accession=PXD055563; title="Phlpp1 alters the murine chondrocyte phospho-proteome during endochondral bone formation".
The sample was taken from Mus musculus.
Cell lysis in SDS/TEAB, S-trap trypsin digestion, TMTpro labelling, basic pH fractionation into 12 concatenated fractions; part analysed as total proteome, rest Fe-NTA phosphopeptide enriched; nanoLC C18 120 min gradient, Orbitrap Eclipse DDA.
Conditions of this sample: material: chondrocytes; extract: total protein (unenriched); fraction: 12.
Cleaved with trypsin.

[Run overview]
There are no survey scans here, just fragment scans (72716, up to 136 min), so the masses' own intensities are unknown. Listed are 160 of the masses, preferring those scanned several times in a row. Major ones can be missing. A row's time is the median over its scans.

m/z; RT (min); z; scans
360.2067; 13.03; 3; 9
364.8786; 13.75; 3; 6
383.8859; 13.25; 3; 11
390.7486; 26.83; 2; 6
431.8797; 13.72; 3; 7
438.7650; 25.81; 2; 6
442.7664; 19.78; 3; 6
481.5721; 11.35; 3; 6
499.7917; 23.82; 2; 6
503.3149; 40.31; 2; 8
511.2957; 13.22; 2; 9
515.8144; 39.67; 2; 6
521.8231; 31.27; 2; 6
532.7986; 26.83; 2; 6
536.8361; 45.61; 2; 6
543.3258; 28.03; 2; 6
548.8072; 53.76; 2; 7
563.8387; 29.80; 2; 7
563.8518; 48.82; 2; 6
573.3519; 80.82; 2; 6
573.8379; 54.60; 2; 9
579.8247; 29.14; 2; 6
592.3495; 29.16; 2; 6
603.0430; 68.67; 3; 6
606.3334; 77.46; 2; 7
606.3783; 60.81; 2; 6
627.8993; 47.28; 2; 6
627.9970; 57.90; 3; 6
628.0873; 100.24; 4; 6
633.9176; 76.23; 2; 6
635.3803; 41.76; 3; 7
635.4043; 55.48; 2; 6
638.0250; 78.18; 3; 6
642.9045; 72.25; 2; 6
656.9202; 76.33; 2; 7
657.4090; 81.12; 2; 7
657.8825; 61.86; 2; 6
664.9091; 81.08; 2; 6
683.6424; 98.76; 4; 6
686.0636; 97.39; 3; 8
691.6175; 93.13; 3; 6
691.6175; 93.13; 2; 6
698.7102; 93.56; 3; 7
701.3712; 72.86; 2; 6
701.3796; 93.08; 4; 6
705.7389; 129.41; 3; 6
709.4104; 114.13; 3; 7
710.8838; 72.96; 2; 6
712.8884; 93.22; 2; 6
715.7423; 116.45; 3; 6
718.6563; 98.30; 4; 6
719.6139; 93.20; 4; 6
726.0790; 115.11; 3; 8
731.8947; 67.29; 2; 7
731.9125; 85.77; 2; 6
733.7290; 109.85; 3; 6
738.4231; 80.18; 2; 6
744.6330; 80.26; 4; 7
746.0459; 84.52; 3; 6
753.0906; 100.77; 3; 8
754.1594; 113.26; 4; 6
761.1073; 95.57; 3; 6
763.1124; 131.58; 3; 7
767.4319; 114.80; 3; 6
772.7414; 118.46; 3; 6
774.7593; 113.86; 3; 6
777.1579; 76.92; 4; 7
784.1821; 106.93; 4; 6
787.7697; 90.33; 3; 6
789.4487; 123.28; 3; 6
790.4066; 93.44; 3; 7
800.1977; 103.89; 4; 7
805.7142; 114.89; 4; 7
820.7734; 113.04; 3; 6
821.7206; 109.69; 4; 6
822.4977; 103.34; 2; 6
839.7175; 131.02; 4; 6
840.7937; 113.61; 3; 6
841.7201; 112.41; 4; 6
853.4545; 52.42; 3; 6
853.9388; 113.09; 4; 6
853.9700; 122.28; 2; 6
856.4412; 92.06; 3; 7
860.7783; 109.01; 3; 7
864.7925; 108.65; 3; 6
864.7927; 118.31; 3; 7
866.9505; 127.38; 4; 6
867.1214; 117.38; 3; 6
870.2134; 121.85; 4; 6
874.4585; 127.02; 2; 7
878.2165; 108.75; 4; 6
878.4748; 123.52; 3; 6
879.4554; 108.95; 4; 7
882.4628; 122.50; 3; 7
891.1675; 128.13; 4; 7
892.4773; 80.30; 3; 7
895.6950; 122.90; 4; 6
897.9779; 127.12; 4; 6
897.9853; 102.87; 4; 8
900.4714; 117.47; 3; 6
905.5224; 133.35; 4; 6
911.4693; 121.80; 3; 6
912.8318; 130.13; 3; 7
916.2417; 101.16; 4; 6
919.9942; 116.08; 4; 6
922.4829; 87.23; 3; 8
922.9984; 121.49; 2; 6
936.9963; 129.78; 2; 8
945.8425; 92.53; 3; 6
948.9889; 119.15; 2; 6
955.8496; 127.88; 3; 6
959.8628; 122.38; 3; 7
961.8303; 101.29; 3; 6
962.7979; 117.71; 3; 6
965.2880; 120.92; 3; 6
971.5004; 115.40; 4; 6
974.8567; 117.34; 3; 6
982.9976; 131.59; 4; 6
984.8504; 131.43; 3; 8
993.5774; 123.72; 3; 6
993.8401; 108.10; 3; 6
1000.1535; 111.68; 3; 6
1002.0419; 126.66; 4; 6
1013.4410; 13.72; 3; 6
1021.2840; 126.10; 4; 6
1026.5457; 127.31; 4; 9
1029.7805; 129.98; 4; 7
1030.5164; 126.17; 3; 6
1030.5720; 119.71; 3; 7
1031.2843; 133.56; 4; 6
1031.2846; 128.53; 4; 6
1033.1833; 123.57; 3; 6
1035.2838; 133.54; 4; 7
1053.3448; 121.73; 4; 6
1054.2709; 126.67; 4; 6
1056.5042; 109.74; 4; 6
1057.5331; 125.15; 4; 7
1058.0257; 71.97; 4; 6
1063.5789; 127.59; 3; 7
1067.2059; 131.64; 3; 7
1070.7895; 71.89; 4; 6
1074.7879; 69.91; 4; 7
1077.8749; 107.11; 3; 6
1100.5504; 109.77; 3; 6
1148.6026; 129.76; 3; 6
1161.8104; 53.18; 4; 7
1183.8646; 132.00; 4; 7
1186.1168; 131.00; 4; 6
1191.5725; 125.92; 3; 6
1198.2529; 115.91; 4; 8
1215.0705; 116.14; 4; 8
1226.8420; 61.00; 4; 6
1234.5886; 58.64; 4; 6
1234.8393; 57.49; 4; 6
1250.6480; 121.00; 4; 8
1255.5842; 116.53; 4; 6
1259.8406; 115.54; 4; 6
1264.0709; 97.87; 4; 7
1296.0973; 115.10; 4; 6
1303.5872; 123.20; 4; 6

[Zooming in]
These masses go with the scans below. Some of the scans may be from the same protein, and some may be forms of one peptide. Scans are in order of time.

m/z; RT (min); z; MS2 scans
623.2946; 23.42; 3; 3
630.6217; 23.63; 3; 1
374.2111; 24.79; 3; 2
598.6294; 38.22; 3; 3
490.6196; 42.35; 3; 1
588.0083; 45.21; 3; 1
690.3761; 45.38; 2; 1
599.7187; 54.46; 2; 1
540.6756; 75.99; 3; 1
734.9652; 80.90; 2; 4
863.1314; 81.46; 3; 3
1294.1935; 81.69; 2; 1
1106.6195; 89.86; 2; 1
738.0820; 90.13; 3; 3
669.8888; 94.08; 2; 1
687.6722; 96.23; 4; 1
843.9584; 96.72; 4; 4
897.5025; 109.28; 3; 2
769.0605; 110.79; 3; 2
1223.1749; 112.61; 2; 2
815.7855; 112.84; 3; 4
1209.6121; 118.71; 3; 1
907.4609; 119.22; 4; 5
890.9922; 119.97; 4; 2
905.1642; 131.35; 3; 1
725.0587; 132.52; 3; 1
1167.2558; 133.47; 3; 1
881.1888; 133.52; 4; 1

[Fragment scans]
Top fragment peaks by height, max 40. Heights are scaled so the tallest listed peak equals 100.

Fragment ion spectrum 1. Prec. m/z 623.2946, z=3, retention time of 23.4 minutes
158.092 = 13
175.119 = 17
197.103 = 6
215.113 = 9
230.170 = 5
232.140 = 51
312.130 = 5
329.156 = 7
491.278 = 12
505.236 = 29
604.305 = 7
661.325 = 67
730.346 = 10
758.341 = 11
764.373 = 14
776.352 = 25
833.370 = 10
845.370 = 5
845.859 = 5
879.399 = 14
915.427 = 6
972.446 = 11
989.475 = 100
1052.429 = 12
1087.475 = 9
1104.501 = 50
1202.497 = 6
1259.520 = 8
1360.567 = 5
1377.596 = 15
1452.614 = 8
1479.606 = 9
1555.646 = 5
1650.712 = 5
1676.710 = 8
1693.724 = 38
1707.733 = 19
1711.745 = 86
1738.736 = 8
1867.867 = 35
Peptide call: [TMTpro]-GETGDDGRDGVGSEGR
Confidence: confident
Close rivals: none
From: Collagen alpha-3(VI) chain (Col6a3, E9PWQ3)
Ions assigned: y1 +R at 175.119, y2 +G at 232.140, y5 +GSE at 505.236, y6 +V at 604.305, y7 +G at 661.325, y8 +D at 776.352, y10 +GR at 989.475, y11 +D at 1104.501, y14 +TGD at 1377.596, b2 +[TMTpro]-GE at 491.278, b5 +TGD at 764.373, b6 +D at 879.399, y1-NH3 at 158.092, y2-NH3 at 215.113, y8-H2O at 758.341, y9-NH3 at 915.427, y10-NH3 at 972.446, y11-NH3 at 1087.475, y12-NH3 at 1202.497, y13-NH3 at 1259.520, y14-NH3 at 1360.567, parent at 1867.867, DGR internal at 329.156

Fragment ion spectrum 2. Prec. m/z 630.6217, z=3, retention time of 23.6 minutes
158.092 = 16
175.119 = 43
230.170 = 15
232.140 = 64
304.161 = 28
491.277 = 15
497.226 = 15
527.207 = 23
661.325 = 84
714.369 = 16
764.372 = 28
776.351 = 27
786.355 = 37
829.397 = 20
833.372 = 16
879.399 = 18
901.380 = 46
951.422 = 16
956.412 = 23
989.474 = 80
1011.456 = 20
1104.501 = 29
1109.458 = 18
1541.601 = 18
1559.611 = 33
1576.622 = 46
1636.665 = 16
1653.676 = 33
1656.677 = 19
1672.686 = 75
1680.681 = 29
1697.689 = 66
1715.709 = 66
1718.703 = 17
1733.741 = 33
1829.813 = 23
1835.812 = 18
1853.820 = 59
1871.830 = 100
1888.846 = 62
Peptide call: [TMTpro]-GETGDDGRDGVGSEGR with a sodium ion in place of a proton (+21.982 Da); the site is not settled
Confidence: tentative
Close rivals: none
From: Collagen alpha-3(VI) chain (Col6a3, E9PWQ3), if the peptide is right
Ions assigned: y1 +R at 175.119, y2 +G at 232.140, y7 at 661.325, y8 +D at 776.351, y10 +GR at 989.474, y11 +D at 1104.501, b2 +[TMTpro]-GE at 491.277, b5 +TGD[Cation:Na] at 786.355, b6 +D at 901.380, y1-NH3 at 158.092

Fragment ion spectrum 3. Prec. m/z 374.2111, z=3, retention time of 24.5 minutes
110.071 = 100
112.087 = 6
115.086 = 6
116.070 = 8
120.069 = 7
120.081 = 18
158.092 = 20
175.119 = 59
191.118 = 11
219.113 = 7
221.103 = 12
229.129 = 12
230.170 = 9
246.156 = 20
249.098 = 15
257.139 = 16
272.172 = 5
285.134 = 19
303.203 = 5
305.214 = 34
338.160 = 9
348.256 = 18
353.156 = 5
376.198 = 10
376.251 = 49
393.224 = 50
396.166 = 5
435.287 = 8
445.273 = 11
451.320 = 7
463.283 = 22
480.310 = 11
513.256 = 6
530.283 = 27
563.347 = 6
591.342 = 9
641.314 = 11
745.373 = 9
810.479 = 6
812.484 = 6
Peptide call: [TMTpro]-ASQHFAR
Confidence: confident
Close rivals: none
From: Collagen alpha-3(VI) chain (Col6a3, E9PWQ3)
Ions assigned: y1 +R at 175.119, y2 +A at 246.156, y3 +F at 393.224, y4 +H at 530.283, y6 +SQ at 745.373, b1 +[TMTpro]-A at 376.251, b2 +S at 463.283, b3 +Q at 591.342, y1-NH3 at 158.092, y2-NH3 at 229.129, y3-NH3 at 376.198, y4-NH3 at 513.256, y5-NH3 at 641.314, b2-H2O at 445.273, a1 at 348.256, a2 at 435.287, a3 at 563.347, FA-CO internal at 191.118, FA internal at 219.113, HF-CO internal at 257.139, HF internal at 285.134, SQH internal at 353.156, imm(H) at 110.071, imm(R-NH3) at 112.087, imm(F) at 120.081, intact tag at 305.214

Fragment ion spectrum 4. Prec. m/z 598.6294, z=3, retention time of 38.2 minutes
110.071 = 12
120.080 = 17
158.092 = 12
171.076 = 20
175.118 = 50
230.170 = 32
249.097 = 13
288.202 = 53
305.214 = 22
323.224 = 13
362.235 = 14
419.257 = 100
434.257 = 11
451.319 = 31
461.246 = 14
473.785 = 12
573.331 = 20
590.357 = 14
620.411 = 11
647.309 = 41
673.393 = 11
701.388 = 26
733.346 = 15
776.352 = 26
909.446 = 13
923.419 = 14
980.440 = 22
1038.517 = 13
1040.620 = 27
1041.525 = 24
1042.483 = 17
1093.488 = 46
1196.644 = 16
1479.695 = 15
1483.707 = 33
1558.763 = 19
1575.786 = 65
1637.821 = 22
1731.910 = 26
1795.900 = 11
Peptide call: [TMTpro]-GGPGQP[Oxidation]GFEGEQGTR
Confidence: fairly confident
Close rivals: none
From: Collagen alpha-3(VI) chain (Col6a3, E9PWQ3)
Ions assigned: y1 +R at 175.118, y4 +QGT at 461.246, y6 +GE at 647.309, y7 +E at 776.352, y8 +F at 923.419, y9 +G at 980.440, y10 +P[Oxidation] at 1093.488, b1 +[TMTpro]-G at 362.235, b2 +G at 419.257, b4 +PG at 573.331, b5 +Q at 701.388, y1-NH3 at 158.092, a5 at 673.393, P[Oxidation]G internal at 171.076, imm(F) at 120.080, intact tag at 305.214

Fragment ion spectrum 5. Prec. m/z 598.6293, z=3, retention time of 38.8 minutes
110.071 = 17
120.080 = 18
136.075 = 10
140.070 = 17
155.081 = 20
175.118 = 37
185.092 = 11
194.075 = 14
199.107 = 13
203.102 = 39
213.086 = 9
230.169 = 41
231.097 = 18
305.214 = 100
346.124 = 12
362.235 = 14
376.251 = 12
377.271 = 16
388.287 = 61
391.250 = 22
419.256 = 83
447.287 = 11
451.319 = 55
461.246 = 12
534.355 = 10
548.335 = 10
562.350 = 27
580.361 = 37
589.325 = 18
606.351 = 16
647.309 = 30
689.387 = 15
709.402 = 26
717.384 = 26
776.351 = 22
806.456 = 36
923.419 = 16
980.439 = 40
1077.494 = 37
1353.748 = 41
The same precursor as scan 4. A modification may sit on another residue here, which would move the fragments between the two sites. The peaks in common include scan 4's b1, b2, y1, y4, y6, y7, y8 and y9.
Peptide call: [TMTpro]-GGP[Oxidation]GQPGFEGEQGTR
Confidence: leaning
Close rivals: none
From: Collagen alpha-3(VI) chain (Col6a3, E9PWQ3), if the peptide is right
Ions assigned: y1 +R at 175.118, y4 +QGT at 461.246, y6 +GE at 647.309, y7 +E at 776.351, y8 +F at 923.419, y9 +G at 980.439, y10 +P at 1077.494, b1 +[TMTpro]-G at 362.235, b2 +G at 419.256, b4 +P[Oxidation]G at 589.325, b5 +Q at 717.384, a5 at 689.387, imm(F) at 120.080, intact tag at 305.214

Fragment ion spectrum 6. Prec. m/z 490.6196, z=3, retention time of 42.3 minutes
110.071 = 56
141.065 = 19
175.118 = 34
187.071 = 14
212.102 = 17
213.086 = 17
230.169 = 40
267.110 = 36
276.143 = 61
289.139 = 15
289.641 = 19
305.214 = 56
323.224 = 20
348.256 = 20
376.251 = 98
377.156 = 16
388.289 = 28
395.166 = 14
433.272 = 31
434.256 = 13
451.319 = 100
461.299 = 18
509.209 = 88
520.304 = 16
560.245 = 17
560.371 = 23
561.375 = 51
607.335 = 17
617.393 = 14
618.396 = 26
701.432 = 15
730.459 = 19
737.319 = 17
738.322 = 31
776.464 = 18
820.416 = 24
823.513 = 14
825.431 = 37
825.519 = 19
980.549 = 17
Peptide call: [TMTpro]-QSSPDTVK[TMTpro]
Confidence: fairly confident
Close rivals: none
From: Collagen alpha-3(VI) chain (Col6a3, E9PWQ3)
Ions assigned: y1 +K[TMTpro] at 451.319, b1 +[TMTpro]-Q at 433.272, b2 +S at 520.304, b3 +S at 607.335, intact tag at 305.214

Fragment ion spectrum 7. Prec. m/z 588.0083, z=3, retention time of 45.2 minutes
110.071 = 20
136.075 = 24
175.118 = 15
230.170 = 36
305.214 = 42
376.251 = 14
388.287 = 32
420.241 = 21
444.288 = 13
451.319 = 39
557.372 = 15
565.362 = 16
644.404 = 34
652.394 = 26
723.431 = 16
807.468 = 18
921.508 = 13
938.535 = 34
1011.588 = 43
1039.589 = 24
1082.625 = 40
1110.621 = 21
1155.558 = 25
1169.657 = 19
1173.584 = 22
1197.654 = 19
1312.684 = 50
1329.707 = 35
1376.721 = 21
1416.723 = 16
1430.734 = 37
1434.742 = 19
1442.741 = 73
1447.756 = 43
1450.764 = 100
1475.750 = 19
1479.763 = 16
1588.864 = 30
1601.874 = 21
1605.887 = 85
Peptide call: [TMTpro]-RLSYNTASNK[TMTpro]
Confidence: confident
Close rivals: none
From: Large ribosomal subunit protein eL34 (Rpl34, Q9D1R9)
Ions assigned: y1 +K[TMTpro] at 451.319, y2 +N at 565.362, y3 +S at 652.394, y4 +A at 723.431, b5 at 938.535, b6 +T at 1039.589, b7 +A at 1110.621, b8 +S at 1197.654, b2-NH3 at 557.372, b3-NH3 at 644.404, b4-NH3 at 807.468, b5-NH3 at 921.508, a6 at 1011.588, a7 at 1082.625, a8 at 1169.657, imm(Y) at 136.075, intact tag at 305.214

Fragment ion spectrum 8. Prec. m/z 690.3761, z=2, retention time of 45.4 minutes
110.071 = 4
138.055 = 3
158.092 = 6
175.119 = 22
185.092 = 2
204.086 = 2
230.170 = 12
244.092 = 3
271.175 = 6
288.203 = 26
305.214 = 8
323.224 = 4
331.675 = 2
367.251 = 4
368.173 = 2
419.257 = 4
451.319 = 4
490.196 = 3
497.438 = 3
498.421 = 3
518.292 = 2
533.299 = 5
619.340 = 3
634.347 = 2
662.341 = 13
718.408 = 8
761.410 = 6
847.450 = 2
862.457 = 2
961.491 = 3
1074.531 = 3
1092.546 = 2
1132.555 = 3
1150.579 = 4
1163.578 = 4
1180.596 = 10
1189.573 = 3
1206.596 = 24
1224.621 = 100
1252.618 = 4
Peptide call: [TMTpro]-NNEVTTEIR
Confidence: confident
Close rivals: none
From: Collagen alpha-3(VI) chain (Col6a3, E9PWQ3)
Ions assigned: y1 +R at 175.119, y2 +I at 288.203, y4 +TE at 518.292, y5 +T at 619.340, y6 +V at 718.408, y7 +E at 847.450, y8 +N at 961.491, b1 +[TMTpro]-N at 419.257, b2 +N at 533.299, b3 +E at 662.341, b4 +V at 761.410, b5 +T at 862.457, b7 +TE at 1092.546, y1-NH3 at 158.092, y2-NH3 at 271.175, b7-H2O at 1074.531, a3 at 634.347, intact tag at 305.214

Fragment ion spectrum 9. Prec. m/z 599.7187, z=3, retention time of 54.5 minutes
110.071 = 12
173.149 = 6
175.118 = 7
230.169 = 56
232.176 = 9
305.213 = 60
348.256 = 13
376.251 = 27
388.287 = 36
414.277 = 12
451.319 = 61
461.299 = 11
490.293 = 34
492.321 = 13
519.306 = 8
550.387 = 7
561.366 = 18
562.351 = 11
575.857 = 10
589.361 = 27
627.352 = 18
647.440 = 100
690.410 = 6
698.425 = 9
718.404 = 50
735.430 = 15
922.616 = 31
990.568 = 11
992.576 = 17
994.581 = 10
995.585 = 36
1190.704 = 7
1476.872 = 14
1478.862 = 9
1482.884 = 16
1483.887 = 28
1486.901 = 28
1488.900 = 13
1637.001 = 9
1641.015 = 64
Peptide call: [TMTpro]-ANVEK[TMTpro]PVK[TMTpro]
Confidence: confident
Close rivals: none
From: Golgi reassembly-stacking protein 2 (Gorasp2, Q99JX3) (or a close relative)
Ions assigned: y1 +K[TMTpro] at 451.319, y2 +V at 550.387, y3 +P at 647.440, b1 +[TMTpro]-A at 376.251, b2 +N at 490.293, b3 +V at 589.361, b4 +E at 718.404, b5++ +K[TMTpro] at 575.857, a1 at 348.256, a3 at 561.366, a4 at 690.410, intact tag at 305.213

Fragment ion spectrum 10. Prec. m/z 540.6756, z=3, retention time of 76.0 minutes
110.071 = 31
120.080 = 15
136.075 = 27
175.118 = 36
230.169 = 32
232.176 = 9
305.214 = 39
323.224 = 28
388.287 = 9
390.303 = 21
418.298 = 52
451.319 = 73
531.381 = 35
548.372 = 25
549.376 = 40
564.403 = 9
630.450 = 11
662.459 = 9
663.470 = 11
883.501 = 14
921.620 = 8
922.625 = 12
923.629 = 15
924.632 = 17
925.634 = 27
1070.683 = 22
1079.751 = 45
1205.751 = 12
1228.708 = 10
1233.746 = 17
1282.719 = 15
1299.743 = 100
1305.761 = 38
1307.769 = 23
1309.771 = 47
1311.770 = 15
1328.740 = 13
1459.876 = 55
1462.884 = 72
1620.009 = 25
Peptide call: [TMTpro]-K[TMTpro]YIGYVIR
Confidence: fairly confident
Close rivals: none
From: Collagen alpha-3(VI) chain (Col6a3, E9PWQ3)
Ions assigned: y1 +R at 175.118, y7 at 883.501, b4 at 1070.683, b5 +Y at 1233.746, a5 at 1205.751, parent at 1620.009, imm(Y) at 136.075, intact tag at 305.214

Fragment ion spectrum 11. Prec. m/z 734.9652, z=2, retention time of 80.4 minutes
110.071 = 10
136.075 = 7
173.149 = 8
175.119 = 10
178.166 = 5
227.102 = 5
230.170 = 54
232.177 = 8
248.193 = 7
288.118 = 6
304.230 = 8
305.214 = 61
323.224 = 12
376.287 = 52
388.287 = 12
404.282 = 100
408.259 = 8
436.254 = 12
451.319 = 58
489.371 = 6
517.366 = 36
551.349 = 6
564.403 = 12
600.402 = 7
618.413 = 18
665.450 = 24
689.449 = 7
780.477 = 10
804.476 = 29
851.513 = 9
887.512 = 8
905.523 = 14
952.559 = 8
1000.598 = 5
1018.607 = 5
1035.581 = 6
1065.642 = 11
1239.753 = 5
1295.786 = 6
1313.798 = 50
Peptide call: [TMTpro]-VLTADTLK[TMTpro]
Confidence: confident
Close rivals: none
From: Collagen alpha-3(VI) chain (Col6a3, E9PWQ3)
Ions assigned: y1 +K[TMTpro] at 451.319, y2 +L at 564.403, y3 +T at 665.450, y4 +D at 780.477, y5 +A at 851.513, y6 +T at 952.559, y7 +L at 1065.642, b1 +[TMTpro]-V at 404.282, b2 +L at 517.366, b3 +T at 618.413, b4 +A at 689.449, b5 +D at 804.476, b6 +T at 905.523, b7 +L at 1018.607, b3-H2O at 600.402, b6-H2O at 887.512, b7-H2O at 1000.598, a1 at 376.287, a2 at 489.371, TAD internal at 288.118, intact tag at 305.214

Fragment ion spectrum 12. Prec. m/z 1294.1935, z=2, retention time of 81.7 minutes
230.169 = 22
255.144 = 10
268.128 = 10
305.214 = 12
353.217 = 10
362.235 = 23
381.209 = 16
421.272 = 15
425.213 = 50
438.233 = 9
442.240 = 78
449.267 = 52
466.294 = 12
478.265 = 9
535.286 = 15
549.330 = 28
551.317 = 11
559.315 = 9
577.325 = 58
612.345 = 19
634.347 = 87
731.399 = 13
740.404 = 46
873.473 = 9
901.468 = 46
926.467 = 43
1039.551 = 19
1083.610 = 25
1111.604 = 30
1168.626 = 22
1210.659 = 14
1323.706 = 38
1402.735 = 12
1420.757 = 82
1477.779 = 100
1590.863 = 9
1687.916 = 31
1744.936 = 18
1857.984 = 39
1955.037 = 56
Peptide call: [TMTpro]-GSQGPP[Oxidation]GPIGPP[Oxidation]GLIGEQGIP[Oxidation]GPR
Confidence: leaning
Close rivals: none
From: Collagen alpha-3(VI) chain (Col6a3, E9PWQ3), if the peptide is right
Ions assigned: y4 at 442.240, y6 +GI at 612.345, y7 +Q at 740.404, y9 +GE at 926.467, y10 +I at 1039.551, b1 +[TMTpro]-G at 362.235, b2 +S at 449.267, b3 +Q at 577.325, b4 +G at 634.347, b5 +P at 731.399, b7 +P[Oxidation]G at 901.468, b9 +PI at 1111.604, b10 +G at 1168.626, y2-NH3 at 255.144, y4-NH3 at 425.213, y14-NH3 at 1402.735, b3-H2O at 559.315, a2 at 421.272, a3 at 549.330, a7 at 873.473, a9 at 1083.610, GPP[Oxidation] internal at 268.128, P[Oxidation]GPIG internal at 438.233, PP[Oxidation]GPI internal at 478.265, PP[Oxidation]GPIG internal at 535.286, PP[Oxidation]GLIG internal at 551.317, intact tag at 305.214

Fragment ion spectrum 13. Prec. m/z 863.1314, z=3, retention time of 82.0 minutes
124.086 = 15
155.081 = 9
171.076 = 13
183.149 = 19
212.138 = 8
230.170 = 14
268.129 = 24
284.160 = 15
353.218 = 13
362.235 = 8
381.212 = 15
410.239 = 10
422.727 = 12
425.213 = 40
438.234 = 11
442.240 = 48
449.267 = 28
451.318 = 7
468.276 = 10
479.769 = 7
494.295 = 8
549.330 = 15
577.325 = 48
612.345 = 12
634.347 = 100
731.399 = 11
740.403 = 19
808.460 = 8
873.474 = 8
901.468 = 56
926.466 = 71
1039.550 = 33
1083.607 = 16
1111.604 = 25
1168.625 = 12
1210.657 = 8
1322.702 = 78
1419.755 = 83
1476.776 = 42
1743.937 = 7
Peptide call: [TMTpro]-GSQGPP[Oxidation]GPIGPP[Oxidation]GLIGEQGIP[Oxidation]GPR
Confidence: leaning
Close rivals: none
From: Collagen alpha-3(VI) chain (Col6a3, E9PWQ3), if the peptide is right
Ions assigned: y4 at 442.240, y6 +GI at 612.345, y7 +Q at 740.403, y9 +GE at 926.466, y10 +I at 1039.550, y13 +P[Oxidation]GL at 1322.702, y14 +P at 1419.755, y15 +G at 1476.776, y18 +GPI at 1743.937, b1 +[TMTpro]-G at 362.235, b2 +S at 449.267, b3 +Q at 577.325, b4 +G at 634.347, b5 +P at 731.399, b7 +P[Oxidation]G at 901.468, b9 +PI at 1111.604, b10 +G at 1168.625, y4-NH3 at 425.213, a3 at 549.330, a7 at 873.474, a9 at 1083.607, GP internal at 155.081, P[Oxidation]G internal at 171.076, GPP[Oxidation] internal at 268.129, P[Oxidation]GL internal at 284.160, P[Oxidation]GPI internal at 381.212, P[Oxidation]GPIG internal at 438.234, PP[Oxidation]GLI internal at 494.295

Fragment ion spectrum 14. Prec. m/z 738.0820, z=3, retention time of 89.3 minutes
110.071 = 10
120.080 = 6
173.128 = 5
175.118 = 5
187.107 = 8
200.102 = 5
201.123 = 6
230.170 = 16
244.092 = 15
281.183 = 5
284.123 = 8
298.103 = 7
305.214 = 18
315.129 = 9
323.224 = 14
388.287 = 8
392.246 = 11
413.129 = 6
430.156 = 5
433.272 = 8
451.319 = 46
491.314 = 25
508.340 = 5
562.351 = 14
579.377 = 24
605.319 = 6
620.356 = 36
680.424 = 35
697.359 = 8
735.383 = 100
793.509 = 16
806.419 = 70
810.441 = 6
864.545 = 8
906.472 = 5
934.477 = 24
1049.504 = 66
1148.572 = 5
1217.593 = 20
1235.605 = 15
Peptide call: [TMTpro]-SVEDAQDVSLALTQK[TMTpro]
Confidence: confident
Close rivals: none
From: Collagen alpha-3(VI) chain (Col6a3, E9PWQ3)
Ions assigned: y1 +K[TMTpro] at 451.319, y2 +Q at 579.377, y3 +T at 680.424, y4 +L at 793.509, y5 +A at 864.545, b1 +[TMTpro]-S at 392.246, b2 +V at 491.314, b3 +E at 620.356, b4 +D at 735.383, b5 +A at 806.419, b6 +Q at 934.477, b7 +D at 1049.504, b8 +V at 1148.572, b9 +S at 1235.605, y2-NH3 at 562.351, b9-H2O at 1217.593, SL-CO internal at 173.128, VS internal at 187.107, AQ internal at 200.102, SL internal at 201.123, QD internal at 244.092, DAQ internal at 315.129, DAQD internal at 430.156, intact tag at 305.214

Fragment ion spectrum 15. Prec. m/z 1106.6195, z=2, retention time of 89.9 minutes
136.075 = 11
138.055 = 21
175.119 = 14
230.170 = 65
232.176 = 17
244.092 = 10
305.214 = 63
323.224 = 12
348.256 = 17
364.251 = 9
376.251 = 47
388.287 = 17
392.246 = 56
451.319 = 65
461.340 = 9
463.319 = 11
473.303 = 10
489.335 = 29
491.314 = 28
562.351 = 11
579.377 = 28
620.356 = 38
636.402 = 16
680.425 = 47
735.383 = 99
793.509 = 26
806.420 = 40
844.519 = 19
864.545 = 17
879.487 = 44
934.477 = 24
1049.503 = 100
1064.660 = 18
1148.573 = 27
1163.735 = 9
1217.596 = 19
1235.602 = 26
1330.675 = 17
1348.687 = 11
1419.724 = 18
Same neutral mass as scan 14, at another charge. Shared peaks include that scan's b7, b8, b9, y1, y2, y3, y4 and y5.
Peptide call: [TMTpro]-SVEDAQDVSLALTQK[TMTpro]
Confidence: confident
Close rivals: none
From: Collagen alpha-3(VI) chain (Col6a3, E9PWQ3)
Ions assigned: y1 +K[TMTpro] at 451.319, y2 +Q at 579.377, y3 +T at 680.425, y4 +L at 793.509, y5 +A at 864.545, y7 +SL at 1064.660, y8 +V at 1163.735, b1 +[TMTpro]-S at 392.246, b2 +V at 491.314, b3 +E at 620.356, b4 +D at 735.383, b5 +A at 806.420, b6 +Q at 934.477, b7 +D at 1049.503, b8 +V at 1148.573, b9 +S at 1235.602, b10 +L at 1348.687, b11 +A at 1419.724, y2-NH3 at 562.351, b2-H2O at 473.303, b9-H2O at 1217.596, b10-H2O at 1330.675, a1 at 364.251, a2 at 463.319, QD internal at 244.092, intact tag at 305.214

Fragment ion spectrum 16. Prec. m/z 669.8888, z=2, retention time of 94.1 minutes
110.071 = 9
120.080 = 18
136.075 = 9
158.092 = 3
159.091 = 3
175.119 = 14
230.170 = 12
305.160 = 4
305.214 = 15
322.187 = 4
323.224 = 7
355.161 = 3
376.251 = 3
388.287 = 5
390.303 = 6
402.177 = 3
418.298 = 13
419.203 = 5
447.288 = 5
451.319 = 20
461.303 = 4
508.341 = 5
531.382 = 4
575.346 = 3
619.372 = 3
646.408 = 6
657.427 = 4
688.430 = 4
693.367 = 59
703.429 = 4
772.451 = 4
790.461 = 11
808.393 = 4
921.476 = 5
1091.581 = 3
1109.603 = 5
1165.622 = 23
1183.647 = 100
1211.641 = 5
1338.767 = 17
Peptide call: [TMTpro]-LLDGSINFR
Confidence: confident
Close rivals: none
From: Collagen alpha-3(VI) chain (Col6a3, E9PWQ3)
Ions assigned: y1 +R at 175.119, y2 +F at 322.187, y6 at 693.367, y7 +D at 808.393, y8 +L at 921.476, b1 +[TMTpro]-L at 418.298, b2 +L at 531.382, b3 +D at 646.408, b4 +G at 703.429, b5 +S at 790.461, y1-NH3 at 158.092, y2-NH3 at 305.160, y3-NH3 at 419.203, b5-H2O at 772.451, a1 at 390.303, parent at 1338.767, imm(F) at 120.080, intact tag at 305.214

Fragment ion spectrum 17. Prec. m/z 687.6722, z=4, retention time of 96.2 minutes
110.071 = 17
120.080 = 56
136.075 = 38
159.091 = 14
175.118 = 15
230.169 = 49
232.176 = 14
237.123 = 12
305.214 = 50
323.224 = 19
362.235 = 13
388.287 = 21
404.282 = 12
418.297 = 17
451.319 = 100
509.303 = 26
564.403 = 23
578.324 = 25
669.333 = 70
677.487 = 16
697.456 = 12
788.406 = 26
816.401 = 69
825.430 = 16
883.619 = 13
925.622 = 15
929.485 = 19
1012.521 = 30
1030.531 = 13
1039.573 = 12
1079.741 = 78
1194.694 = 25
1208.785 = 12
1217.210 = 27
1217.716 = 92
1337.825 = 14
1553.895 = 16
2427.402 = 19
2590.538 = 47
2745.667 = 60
Peptide call: [TMTpro]-LNK[TMTpro]DN[Deamidated]DTLK[TMTpro]DLLK[TMTpro]
Confidence: leaning
Close rivals: [TMTpro]-LN[Deamidated]K[TMTpro]DNDTLK[TMTpro]DLLK[TMTpro] - doubtful
The fragments leave the site open.
From: Golgi reassembly-stacking protein 2 (Gorasp2, Q99JX3)
Ions assigned, taking the likeliest candidate: y1 +K[TMTpro] at 451.319, y2 +L at 564.403, y3 +L at 677.487, b1 +[TMTpro]-L at 418.297, b5 at 1194.694, intact tag at 305.214

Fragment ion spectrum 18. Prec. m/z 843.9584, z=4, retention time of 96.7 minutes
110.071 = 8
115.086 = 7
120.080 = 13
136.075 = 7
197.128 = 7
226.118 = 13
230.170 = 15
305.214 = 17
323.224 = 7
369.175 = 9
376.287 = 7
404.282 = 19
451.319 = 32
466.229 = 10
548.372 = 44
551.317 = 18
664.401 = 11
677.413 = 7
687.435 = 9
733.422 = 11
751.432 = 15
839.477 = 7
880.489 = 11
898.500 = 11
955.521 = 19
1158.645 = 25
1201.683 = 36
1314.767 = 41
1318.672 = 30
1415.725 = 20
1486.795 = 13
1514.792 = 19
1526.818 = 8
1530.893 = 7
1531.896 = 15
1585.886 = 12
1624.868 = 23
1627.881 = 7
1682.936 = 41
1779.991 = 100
Peptide call: [TMTpro]-VM[Oxidation]LSFGPSGATPQPPGVDLPSPSRPEK[TMTpro]
Confidence: fairly confident
Close rivals: none
From: Collagen alpha-3(VI) chain (Col6a3, E9PWQ3)
Ions assigned: y1 +K[TMTpro] at 451.319, y3 +PE at 677.413, y8 at 1201.683, y9 +L at 1314.767, y12 +GVD at 1585.886, y13 +P at 1682.936, y14 +P at 1779.991, b1 +[TMTpro]-V at 404.282, b2 +M[Oxidation] at 551.317, b3 +L at 664.401, b4 +S at 751.432, b5 +F at 898.500, b6 +G at 955.521, b4-CH4SO at 687.435, b4-H2O at 733.422, b5-H2O at 880.489, a1 at 376.287, PQ internal at 226.118, PGVD internal at 369.175, PPGVD internal at 466.229, imm(F) at 120.080, intact tag at 305.214

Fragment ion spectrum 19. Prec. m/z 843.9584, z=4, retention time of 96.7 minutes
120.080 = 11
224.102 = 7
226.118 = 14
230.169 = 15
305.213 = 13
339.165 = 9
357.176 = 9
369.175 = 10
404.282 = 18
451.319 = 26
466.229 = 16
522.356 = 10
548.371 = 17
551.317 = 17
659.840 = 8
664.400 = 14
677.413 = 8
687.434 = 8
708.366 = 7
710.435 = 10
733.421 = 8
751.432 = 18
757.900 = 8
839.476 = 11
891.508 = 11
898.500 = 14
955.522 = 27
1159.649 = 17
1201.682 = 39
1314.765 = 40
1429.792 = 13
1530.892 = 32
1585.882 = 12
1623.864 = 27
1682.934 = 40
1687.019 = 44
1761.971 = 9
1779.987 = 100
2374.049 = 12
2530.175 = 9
Same precursor as scan 18 and at about the same time. Recurring here: that scan's b6, y1, y3, y8, y9, y12, y13 and y14.
Peptide call: [TMTpro]-VM[Oxidation]LSFGPSGATPQPPGVDLPSPSRPEK[TMTpro]
Confidence: confident
Close rivals: none
From: Collagen alpha-3(VI) chain (Col6a3, E9PWQ3)
Ions assigned: y1 +K[TMTpro] at 451.319, y3 +PE at 677.413, y8 at 1201.682, y9 +L at 1314.765, y10 +D at 1429.792, y12 +GV at 1585.882, y13 +P at 1682.934, y14 +P at 1779.987, b1 +[TMTpro]-V at 404.282, b2 +M[Oxidation] at 551.317, b3 +L at 664.400, b4 +S at 751.432, b5 +F at 898.500, b6 +G at 955.522, y14-H2O at 1761.971, b4-CH4SO at 687.434, b4-H2O at 733.421, PQ internal at 226.118, PGVD internal at 369.175, PPGVD internal at 466.229, imm(F) at 120.080, intact tag at 305.213

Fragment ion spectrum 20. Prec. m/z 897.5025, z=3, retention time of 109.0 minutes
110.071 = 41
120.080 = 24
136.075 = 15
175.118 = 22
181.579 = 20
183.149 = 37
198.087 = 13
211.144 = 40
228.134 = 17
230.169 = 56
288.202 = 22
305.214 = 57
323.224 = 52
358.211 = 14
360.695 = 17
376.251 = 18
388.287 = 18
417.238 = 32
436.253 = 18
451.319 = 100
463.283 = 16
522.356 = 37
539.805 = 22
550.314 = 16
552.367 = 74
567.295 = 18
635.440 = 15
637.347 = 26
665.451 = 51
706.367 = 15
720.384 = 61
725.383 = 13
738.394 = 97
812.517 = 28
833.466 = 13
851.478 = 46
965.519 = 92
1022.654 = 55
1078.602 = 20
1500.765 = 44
Peptide call: [TMTpro]-ASSSTINLM[Oxidation]VNTEPLFLTK[TMTpro]
Confidence: confident
Close rivals: none
From: Collagen alpha-3(VI) chain (Col6a3, E9PWQ3)
Ions assigned: y1 +K[TMTpro] at 451.319, y2 +T at 552.367, y3 +L at 665.451, y4 +F at 812.517, y6 +PL at 1022.654, b1 +[TMTpro]-A at 376.251, b2 +S at 463.283, b3 +S at 550.314, b4 +S at 637.347, b5 +T at 738.394, b6 +I at 851.478, b7 +N at 965.519, b8 +L at 1078.602, b5-H2O at 720.384, b6-H2O at 833.466, PL-CO internal at 183.149, PL internal at 211.144, IN internal at 228.134, PLF internal at 358.211, imm(F) at 120.080, intact tag at 305.214

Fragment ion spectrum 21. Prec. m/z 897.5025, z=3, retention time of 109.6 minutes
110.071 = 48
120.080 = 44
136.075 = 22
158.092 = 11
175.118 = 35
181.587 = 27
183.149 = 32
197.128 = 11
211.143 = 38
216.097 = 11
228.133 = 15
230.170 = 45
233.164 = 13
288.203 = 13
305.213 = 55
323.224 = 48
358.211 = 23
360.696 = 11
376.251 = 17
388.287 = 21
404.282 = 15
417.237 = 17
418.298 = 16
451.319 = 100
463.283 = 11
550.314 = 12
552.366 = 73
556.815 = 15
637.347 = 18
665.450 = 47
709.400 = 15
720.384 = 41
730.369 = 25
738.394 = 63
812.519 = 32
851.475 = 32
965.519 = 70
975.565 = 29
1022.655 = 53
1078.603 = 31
Same precursor as scan 20. Shared peaks include that scan's b6, b7, b8, y1, y2, y3, y4 and y6.
Peptide call: [TMTpro]-ASSSTINLM[Oxidation]VNTEPLFLTK[TMTpro]
Confidence: confident
Close rivals: none
From: Collagen alpha-3(VI) chain (Col6a3, E9PWQ3)
Ions assigned: y1 +K[TMTpro] at 451.319, y2 +T at 552.366, y3 +L at 665.450, y4 +F at 812.519, y6 +PL at 1022.655, b1 +[TMTpro]-A at 376.251, b2 +S at 463.283, b3 +S at 550.314, b4 +S at 637.347, b5 +T at 738.394, b6 +I at 851.475, b7 +N at 965.519, b8 +L at 1078.603, b5-H2O at 720.384, PL-CO internal at 183.149, PL internal at 211.143, NT internal at 216.097, IN internal at 228.133, PLF internal at 358.211, imm(F) at 120.080, intact tag at 305.213

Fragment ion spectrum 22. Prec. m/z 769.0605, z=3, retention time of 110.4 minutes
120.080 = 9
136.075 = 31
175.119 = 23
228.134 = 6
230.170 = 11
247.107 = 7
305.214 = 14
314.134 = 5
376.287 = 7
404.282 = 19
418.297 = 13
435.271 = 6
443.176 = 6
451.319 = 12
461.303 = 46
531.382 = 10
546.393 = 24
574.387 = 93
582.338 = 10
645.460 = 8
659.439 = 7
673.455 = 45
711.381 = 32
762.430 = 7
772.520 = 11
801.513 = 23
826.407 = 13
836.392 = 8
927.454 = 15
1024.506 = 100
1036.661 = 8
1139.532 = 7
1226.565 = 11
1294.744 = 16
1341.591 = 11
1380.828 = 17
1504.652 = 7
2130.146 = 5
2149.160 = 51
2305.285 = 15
Peptide call: [TMTpro]-VGLVQYN[Deamidated]SDPTDEFFLR
Confidence: confident
Close rivals: none
From: Collagen alpha-3(VI) chain (Col6a3, E9PWQ3)
Ions assigned: y1 +R at 175.119, y3 +FL at 435.271, y4 +F at 582.338, y5 +E at 711.381, y6 +D at 826.407, y7 +T at 927.454, y8 +P at 1024.506, y9 +D at 1139.532, y10 +S at 1226.565, y11 +N[Deamidated] at 1341.591, y12 +Y at 1504.652, b1 +[TMTpro]-V at 404.282, b2 +G at 461.303, b3 +L at 574.387, b4 +V at 673.455, b5 +Q at 801.513, a1 at 376.287, a3 at 546.393, a4 at 645.460, VQ internal at 228.134, DPT internal at 314.134, PTDE internal at 443.176, imm(F) at 120.080, imm(Y) at 136.075, intact tag at 305.214

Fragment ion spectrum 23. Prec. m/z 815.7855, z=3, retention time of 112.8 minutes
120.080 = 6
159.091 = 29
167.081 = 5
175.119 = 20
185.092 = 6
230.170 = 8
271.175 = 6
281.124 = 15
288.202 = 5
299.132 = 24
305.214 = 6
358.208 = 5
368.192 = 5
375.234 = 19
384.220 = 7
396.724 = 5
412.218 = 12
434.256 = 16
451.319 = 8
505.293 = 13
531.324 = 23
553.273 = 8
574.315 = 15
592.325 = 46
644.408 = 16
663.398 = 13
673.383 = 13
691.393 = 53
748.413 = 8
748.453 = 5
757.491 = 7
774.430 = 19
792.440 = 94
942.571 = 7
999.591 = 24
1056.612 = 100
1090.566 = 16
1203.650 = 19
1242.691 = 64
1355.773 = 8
Peptide call: [TMTpro]-EASVTPSNLWGGQGLLGVSIR
Confidence: confident
Close rivals: none
From: Golgi reassembly-stacking protein 2 (Gorasp2, Q99JX3)
Ions assigned: y1 +R at 175.119, y2 +I at 288.202, y3 +S at 375.234, y5 +GV at 531.324, y6 +L at 644.408, y7 +L at 757.491, y9 +QG at 942.571, y10 +G at 999.591, y11 +G at 1056.612, y12 +W at 1242.691, y13 +L at 1355.773, b1 +[TMTpro]-E at 434.256, b2 +A at 505.293, b3 +S at 592.325, b4 +V at 691.393, b5 +T at 792.440, b8 +PSN at 1090.566, b9 +L at 1203.650, y2-NH3 at 271.175, y3-NH3 at 358.208, b3-H2O at 574.315, b4-H2O at 673.383, b5-H2O at 774.430, a4 at 663.398, PS-H2O internal at 167.081, PS internal at 185.092, PSN-H2O internal at 281.124, PSN internal at 299.132, PSNL internal at 412.218, imm(W) at 159.091, intact tag at 305.214

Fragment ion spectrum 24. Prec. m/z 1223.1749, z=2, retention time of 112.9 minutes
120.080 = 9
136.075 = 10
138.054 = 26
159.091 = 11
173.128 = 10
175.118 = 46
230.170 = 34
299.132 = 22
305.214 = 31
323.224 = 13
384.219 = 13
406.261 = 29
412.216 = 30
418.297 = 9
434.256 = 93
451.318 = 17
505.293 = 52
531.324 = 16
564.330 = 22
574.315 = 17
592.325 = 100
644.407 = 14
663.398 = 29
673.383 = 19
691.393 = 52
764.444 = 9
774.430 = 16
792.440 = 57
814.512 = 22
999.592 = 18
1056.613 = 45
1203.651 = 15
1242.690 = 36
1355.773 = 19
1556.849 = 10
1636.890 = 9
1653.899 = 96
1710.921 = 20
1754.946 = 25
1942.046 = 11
Same neutral mass as scan 23, at another charge and at about the same time. Shared peaks include that scan's b9, y1, y5, y6, y10, y11, y12 and y13.
Peptide call: [TMTpro]-EASVTPSNLWGGQGLLGVSIR
Confidence: confident
Close rivals: none
From: Golgi reassembly-stacking protein 2 (Gorasp2, Q99JX3)
Ions assigned: y1 +R at 175.118, y5 at 531.324, y6 +L at 644.407, y8 +GL at 814.512, y10 +GQ at 999.592, y11 +G at 1056.613, y12 +W at 1242.690, y13 +L at 1355.773, y15 +SN at 1556.849, y16 +P at 1653.899, y17 +T at 1754.946, b1 +[TMTpro]-E at 434.256, b2 +A at 505.293, b3 +S at 592.325, b4 +V at 691.393, b5 +T at 792.440, b9 at 1203.651, y16-NH3 at 1636.890, b3-H2O at 574.315, b4-H2O at 673.383, b5-H2O at 774.430, a1 at 406.261, a3 at 564.330, a4 at 663.398, a5 at 764.444, PSN internal at 299.132, PSNL internal at 412.216, imm(W) at 159.091, intact tag at 305.214

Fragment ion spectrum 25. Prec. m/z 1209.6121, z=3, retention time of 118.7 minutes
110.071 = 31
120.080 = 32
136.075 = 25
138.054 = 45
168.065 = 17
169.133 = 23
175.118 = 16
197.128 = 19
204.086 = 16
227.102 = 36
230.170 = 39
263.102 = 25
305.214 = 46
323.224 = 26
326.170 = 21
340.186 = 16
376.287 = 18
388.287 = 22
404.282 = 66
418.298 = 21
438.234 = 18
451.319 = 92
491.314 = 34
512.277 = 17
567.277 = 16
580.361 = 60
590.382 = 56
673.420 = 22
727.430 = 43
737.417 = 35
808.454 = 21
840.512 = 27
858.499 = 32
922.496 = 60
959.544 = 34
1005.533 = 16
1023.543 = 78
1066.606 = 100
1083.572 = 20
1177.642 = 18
Peptide call: [TMTpro]-VSVM[Oxidation]ANTPSGPVEAFDFAEYQPELFEK[TMTpro]
Confidence: fairly confident
Close rivals: none
From: Collagen alpha-3(VI) chain (Col6a3, E9PWQ3)
Ions assigned: y1 +K[TMTpro] at 451.319, y2 +E at 580.361, y3 +F at 727.430, y4 +L at 840.512, y6 +PE at 1066.606, b1 +[TMTpro]-V at 404.282, b2 +S at 491.314, b3 +V at 590.382, b4 +M[Oxidation] at 737.417, b5 +A at 808.454, b6 +N at 922.496, b7 +T at 1023.543, y7-NH3 at 1177.642, b4-CH4SO at 673.420, b6-CH4SO at 858.499, b7-CH4SO at 959.544, b7-H2O at 1005.533, a1 at 376.287, PV-CO internal at 169.133, PV internal at 197.128, PE internal at 227.102, FD internal at 263.102, PVE internal at 326.170, PEL internal at 340.186, PSGPV internal at 438.234, PSGPVE internal at 567.277, imm(F) at 120.080, imm(Y) at 136.075, intact tag at 305.214

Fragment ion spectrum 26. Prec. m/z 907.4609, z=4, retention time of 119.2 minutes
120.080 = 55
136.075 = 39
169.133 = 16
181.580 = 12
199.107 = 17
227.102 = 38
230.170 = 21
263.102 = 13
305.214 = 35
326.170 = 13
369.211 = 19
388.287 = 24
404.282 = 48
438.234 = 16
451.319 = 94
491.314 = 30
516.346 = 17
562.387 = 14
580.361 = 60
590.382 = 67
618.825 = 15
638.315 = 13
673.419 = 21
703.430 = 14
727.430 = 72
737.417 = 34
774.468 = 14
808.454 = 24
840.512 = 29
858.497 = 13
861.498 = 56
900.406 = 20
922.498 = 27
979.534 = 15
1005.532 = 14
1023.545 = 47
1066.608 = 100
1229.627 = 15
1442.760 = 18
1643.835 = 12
The same neutral mass as scan 25, in a different charge state. Shared peaks include that scan's b5, b6, b7, y1, y2, y3, y4 and y6.
Peptide call: [TMTpro]-VSVM[Oxidation]ANTPSGPVEAFDFAEYQPELFEK[TMTpro]
Confidence: fairly confident
Close rivals: none
From: Collagen alpha-3(VI) chain (Col6a3, E9PWQ3)
Ions assigned: y1 +K[TMTpro] at 451.319, y2 +E at 580.361, y3 +F at 727.430, y4 +L at 840.512, y6 +PE at 1066.608, b1 +[TMTpro]-V at 404.282, b2 +S at 491.314, b3 +V at 590.382, b4 +M[Oxidation] at 737.417, b5 +A at 808.454, b6 +N at 922.498, b7 +T at 1023.545, b4-CH4SO at 673.419, b6-CH4SO at 858.497, b7-H2O at 1005.532, b12-H2O at 1442.760, b14-NH3 at 1643.835, a3 at 562.387, TP internal at 199.107, PE internal at 227.102, FD internal at 263.102, PVE internal at 326.170, PSGPV internal at 438.234, imm(F) at 120.080, imm(Y) at 136.075, intact tag at 305.214

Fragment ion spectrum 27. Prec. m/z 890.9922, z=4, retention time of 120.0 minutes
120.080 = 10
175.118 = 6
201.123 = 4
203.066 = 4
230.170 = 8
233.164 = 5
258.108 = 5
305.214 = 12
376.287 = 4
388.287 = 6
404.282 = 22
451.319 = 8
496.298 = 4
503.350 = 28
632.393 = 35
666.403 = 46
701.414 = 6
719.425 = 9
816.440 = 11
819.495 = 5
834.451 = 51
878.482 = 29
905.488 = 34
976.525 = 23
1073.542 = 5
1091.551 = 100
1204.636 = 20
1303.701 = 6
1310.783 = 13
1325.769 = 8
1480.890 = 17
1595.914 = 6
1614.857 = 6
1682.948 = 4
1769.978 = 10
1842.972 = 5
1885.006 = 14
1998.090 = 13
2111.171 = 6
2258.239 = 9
Peptide call: [TMTpro]-VVESDAADIVFLIDSSDAVK[TMTpro]PDGIAHIR
Confidence: confident
Close rivals: none
From: Collagen alpha-3(VI) chain (Col6a3, E9PWQ3)
Ions assigned: y1 +R at 175.118, y4 +AHI at 496.298, y6 +GI at 666.403, y8 +PD at 878.482, y9 +K[TMTpro] at 1310.783, y11 +AV at 1480.890, y12 +D at 1595.914, y13 +S at 1682.948, y14 +S at 1769.978, y15 +D at 1885.006, y16 +I at 1998.090, y17 +L at 2111.171, y18 +F at 2258.239, b1 +[TMTpro]-V at 404.282, b2 +V at 503.350, b3 +E at 632.393, b4 +S at 719.425, b5 +D at 834.451, b6 +A at 905.488, b7 +A at 976.525, b8 +D at 1091.551, b9 +I at 1204.636, b10 +V at 1303.701, b4-H2O at 701.414, b5-H2O at 816.440, b8-H2O at 1073.542, a1 at 376.287, SD internal at 203.066, DAA internal at 258.108, imm(F) at 120.080, intact tag at 305.214

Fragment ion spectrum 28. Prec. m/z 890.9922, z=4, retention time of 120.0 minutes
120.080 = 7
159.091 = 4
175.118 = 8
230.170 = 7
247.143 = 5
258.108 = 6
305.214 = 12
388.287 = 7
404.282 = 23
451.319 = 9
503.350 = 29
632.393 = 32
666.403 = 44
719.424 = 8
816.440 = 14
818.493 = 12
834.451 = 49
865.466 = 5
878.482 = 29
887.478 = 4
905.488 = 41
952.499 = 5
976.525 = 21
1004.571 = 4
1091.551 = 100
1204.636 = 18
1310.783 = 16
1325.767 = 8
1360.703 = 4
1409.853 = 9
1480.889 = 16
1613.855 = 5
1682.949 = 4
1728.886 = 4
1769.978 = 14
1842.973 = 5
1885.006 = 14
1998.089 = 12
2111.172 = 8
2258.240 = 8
Same precursor as scan 27 and at about the same time. Recurring here: that scan's y9, y11, y13, y14, y15, y16, y17 and y18.
Peptide call: [TMTpro]-VVESDAADIVFLIDSSDAVK[TMTpro]PDGIAHIR
Confidence: confident
Close rivals: none
From: Collagen alpha-3(VI) chain (Col6a3, E9PWQ3)
Ions assigned: y1 +R at 175.118, y6 at 666.403, y8 +PD at 878.482, y9 +K[TMTpro] at 1310.783, y10 +V at 1409.853, y11 +A at 1480.889, y13 +SD at 1682.949, y14 +S at 1769.978, y15 +D at 1885.006, y16 +I at 1998.089, y17 +L at 2111.172, y18 +F at 2258.240, b1 +[TMTpro]-V at 404.282, b2 +V at 503.350, b3 +E at 632.393, b4 +S at 719.424, b5 +D at 834.451, b6 +A at 905.488, b7 +A at 976.525, b8 +D at 1091.551, b9 +I at 1204.636, b5-H2O at 816.440, b6-H2O at 887.478, VF internal at 247.143, DAA internal at 258.108, imm(F) at 120.080, intact tag at 305.214

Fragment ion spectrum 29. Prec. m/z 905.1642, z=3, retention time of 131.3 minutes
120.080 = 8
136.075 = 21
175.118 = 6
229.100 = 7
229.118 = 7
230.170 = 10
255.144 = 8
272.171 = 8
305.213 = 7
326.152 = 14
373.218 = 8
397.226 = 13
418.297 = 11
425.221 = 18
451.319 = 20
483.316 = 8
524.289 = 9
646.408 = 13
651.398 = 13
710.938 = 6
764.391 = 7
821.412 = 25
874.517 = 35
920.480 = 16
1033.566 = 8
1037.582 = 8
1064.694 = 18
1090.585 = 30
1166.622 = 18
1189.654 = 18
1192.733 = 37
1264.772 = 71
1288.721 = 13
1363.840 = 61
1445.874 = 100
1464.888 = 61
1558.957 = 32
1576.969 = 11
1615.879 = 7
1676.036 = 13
Peptide call: [TMTpro]-LLDLDYELAEQLDNIAEK[TMTpro]
Confidence: fairly confident
Close rivals: none
From: Collagen alpha-3(VI) chain (Col6a3, E9PWQ3)
Ions assigned: y1 +K[TMTpro] at 451.319, y3 +AE at 651.398, y13++ at 920.480, b1 +[TMTpro]-L at 418.297, b3 +LD at 646.408, b5 +LD at 874.517, b6 +Y at 1037.582, b7 +E at 1166.622, imm(Y) at 136.075, intact tag at 305.213

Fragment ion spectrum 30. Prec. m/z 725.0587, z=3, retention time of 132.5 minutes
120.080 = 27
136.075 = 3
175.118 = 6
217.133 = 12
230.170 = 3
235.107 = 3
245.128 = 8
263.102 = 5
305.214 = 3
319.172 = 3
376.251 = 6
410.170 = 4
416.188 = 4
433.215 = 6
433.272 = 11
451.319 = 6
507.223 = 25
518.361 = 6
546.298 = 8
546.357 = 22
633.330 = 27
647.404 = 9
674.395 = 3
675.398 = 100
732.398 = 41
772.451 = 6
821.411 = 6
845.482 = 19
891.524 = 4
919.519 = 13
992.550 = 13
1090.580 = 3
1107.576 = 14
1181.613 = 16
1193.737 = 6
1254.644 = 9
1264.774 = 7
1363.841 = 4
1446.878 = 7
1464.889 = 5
Peptide call: [TMTpro]-AGLEPFFDFIVSINGSR
Confidence: confident
Close rivals: none
From: Golgi reassembly-stacking protein 2 (Gorasp2, Q99JX3)
Ions assigned: y1 +R at 175.118, y3 +GS at 319.172, y4 +N at 433.215, y5 +I at 546.298, y6 +S at 633.330, y7 +V at 732.398, y8 +I at 845.482, y9 +F at 992.550, y10 +D at 1107.576, y11 +F at 1254.644, b1 +[TMTpro]-A at 376.251, b2 +G at 433.272, b3 +L at 546.357, b4 +E at 675.398, b5 +P at 772.451, b6 +F at 919.519, b8 +FD at 1181.613, y4-NH3 at 416.188, a3 at 518.361, a4 at 647.404, a6 at 891.524, PF-CO internal at 217.133, FD-CO internal at 235.107, PF internal at 245.128, FD internal at 263.102, FFD internal at 410.170, PFFD internal at 507.223, imm(F) at 120.080, intact tag at 305.214

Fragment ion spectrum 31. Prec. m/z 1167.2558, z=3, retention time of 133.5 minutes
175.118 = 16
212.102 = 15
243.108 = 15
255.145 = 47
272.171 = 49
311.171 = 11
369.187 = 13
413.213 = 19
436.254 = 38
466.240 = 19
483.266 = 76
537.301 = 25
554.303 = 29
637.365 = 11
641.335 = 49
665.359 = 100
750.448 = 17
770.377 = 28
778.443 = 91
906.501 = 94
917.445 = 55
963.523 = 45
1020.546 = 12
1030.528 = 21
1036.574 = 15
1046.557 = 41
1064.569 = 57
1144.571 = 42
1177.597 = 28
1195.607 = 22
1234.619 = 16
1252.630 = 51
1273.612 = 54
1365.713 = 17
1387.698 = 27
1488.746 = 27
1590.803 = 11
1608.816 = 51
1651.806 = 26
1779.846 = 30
Peptide call: [TMTpro]-MTQLQGTMGLGNAIEYTIENIFESAPNPR
Confidence: confident
Close rivals: none
From: Collagen alpha-3(VI) chain (Col6a3, E9PWQ3)
Ions assigned: y1 +R at 175.118, y2 +P at 272.171, y4 +PN at 483.266, y5 +A at 554.303, y6 +S at 641.335, y7 +E at 770.377, y8 +F at 917.445, y9 +I at 1030.528, y10 +N at 1144.571, y11 +E at 1273.612, y15 at 1779.846, b1 +[TMTpro]-M at 436.254, b2 +T at 537.301, b3 +Q at 665.359, b4 +L at 778.443, b5 +Q at 906.501, b6 +G at 963.523, b7 +T at 1064.569, b8 +M at 1195.607, b9 +G at 1252.630, b10 +L at 1365.713, y2-NH3 at 255.145, y3-NH3 at 369.187, y4-NH3 at 466.240, b7-H2O at 1046.557, b8-H2O at 1177.597, b9-H2O at 1234.619, a3 at 637.365, a4 at 750.448, a7 at 1036.574, PN internal at 212.102, GNA internal at 243.108

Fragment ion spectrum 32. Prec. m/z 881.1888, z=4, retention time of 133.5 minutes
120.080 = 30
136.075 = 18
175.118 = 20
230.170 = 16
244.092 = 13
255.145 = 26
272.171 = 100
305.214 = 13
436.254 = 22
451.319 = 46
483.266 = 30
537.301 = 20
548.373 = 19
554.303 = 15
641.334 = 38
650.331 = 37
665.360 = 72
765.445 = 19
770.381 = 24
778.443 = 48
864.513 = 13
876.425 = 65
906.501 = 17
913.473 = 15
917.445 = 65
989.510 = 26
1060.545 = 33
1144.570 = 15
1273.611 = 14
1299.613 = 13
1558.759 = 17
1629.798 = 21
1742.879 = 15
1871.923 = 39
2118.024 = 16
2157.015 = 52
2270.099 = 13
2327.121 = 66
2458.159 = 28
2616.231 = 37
Peptide call: unknown

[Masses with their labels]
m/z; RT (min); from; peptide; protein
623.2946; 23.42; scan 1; [TMTpro]-GETGDDGRDGVGSEGR; Col6a3
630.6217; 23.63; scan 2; [TMTpro]-GETGDDGRDGVGSEGR + a sodium ion in place of a proton (+21.982 Da) (site open) (only a guess); Col6a3, if the peptide is right
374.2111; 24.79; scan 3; [TMTpro]-ASQHFAR; Col6a3
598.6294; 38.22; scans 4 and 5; [TMTpro]-GGPGQP[Oxidation]GFEGEQGTR; Col6a3
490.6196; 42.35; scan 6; [TMTpro]-QSSPDTVK[TMTpro]; Col6a3
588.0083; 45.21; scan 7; [TMTpro]-RLSYNTASNK[TMTpro]; Rpl34
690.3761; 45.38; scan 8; [TMTpro]-NNEVTTEIR; Col6a3
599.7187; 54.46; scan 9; [TMTpro]-ANVEK[TMTpro]PVK[TMTpro]; Gorasp2 (or a close relative)
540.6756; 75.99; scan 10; [TMTpro]-K[TMTpro]YIGYVIR; Col6a3
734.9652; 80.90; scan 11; [TMTpro]-VLTADTLK[TMTpro]; Col6a3
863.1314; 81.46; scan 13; [TMTpro]-GSQGPP[Oxidation]GPIGPP[Oxidation]GLIGEQGIP[Oxidation]GPR (uncertain); Col6a3, if the peptide is right
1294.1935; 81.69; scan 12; [TMTpro]-GSQGPP[Oxidation]GPIGPP[Oxidation]GLIGEQGIP[Oxidation]GPR (uncertain); Col6a3, if the peptide is right
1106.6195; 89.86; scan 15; [TMTpro]-SVEDAQDVSLALTQK[TMTpro]; Col6a3
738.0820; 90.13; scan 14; [TMTpro]-SVEDAQDVSLALTQK[TMTpro]; Col6a3
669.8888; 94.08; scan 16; [TMTpro]-LLDGSINFR; Col6a3
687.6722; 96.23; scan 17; [TMTpro]-LNK[TMTpro]DN[Deamidated]DTLK[TMTpro]DLLK[TMTpro] (site uncertain); Gorasp2
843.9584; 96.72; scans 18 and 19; [TMTpro]-VM[Oxidation]LSFGPSGATPQPPGVDLPSPSRPEK[TMTpro]; Col6a3
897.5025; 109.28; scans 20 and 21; [TMTpro]-ASSSTINLM[Oxidation]VNTEPLFLTK[TMTpro]; Col6a3
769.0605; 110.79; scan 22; [TMTpro]-VGLVQYN[Deamidated]SDPTDEFFLR; Col6a3
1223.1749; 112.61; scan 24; [TMTpro]-EASVTPSNLWGGQGLLGVSIR; Gorasp2
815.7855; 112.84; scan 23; [TMTpro]-EASVTPSNLWGGQGLLGVSIR; Gorasp2
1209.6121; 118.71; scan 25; [TMTpro]-VSVM[Oxidation]ANTPSGPVEAFDFAEYQPELFEK[TMTpro]; Col6a3
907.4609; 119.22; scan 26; [TMTpro]-VSVM[Oxidation]ANTPSGPVEAFDFAEYQPELFEK[TMTpro]; Col6a3
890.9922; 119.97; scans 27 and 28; [TMTpro]-VVESDAADIVFLIDSSDAVK[TMTpro]PDGIAHIR; Col6a3
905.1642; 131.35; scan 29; [TMTpro]-LLDLDYELAEQLDNIAEK[TMTpro]; Col6a3
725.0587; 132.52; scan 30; [TMTpro]-AGLEPFFDFIVSINGSR; Gorasp2
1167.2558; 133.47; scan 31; [TMTpro]-MTQLQGTMGLGNAIEYTIENIFESAPNPR; Col6a3
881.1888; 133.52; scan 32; unknown; -

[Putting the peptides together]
- Scans 1, 3, 4, 6, 8, 10, 11, 14, 15, 16, 18, 19, 20, 21, 22, 25, 26, 27, 28, 29 and 31: 16 peptides of Collagen alpha-3(VI) chain (Col6a3, E9PWQ3). These scans cover residues 1426-1453, 1606-1632, 1640-1648, 1675-1691, 1752-1766, 1884-1910, 1921-1928, 1936-1943, 2007-2024, 2210-2224, 2288-2303, 2448-2456, 2637-2644, 2654-2660, 2703-2731 and 3206-3224 of its 3284 residues. Scans 2, 5, 12 and 13 may belong here too.
- Scans 9, 17, 23, 24 and 30: 4 peptides of Golgi reassembly-stacking protein 2 (Gorasp2, Q99JX3). These scans cover residues 31-68 and 81-101 of its 451 residues. 1 of the peptides could also come from a close relative.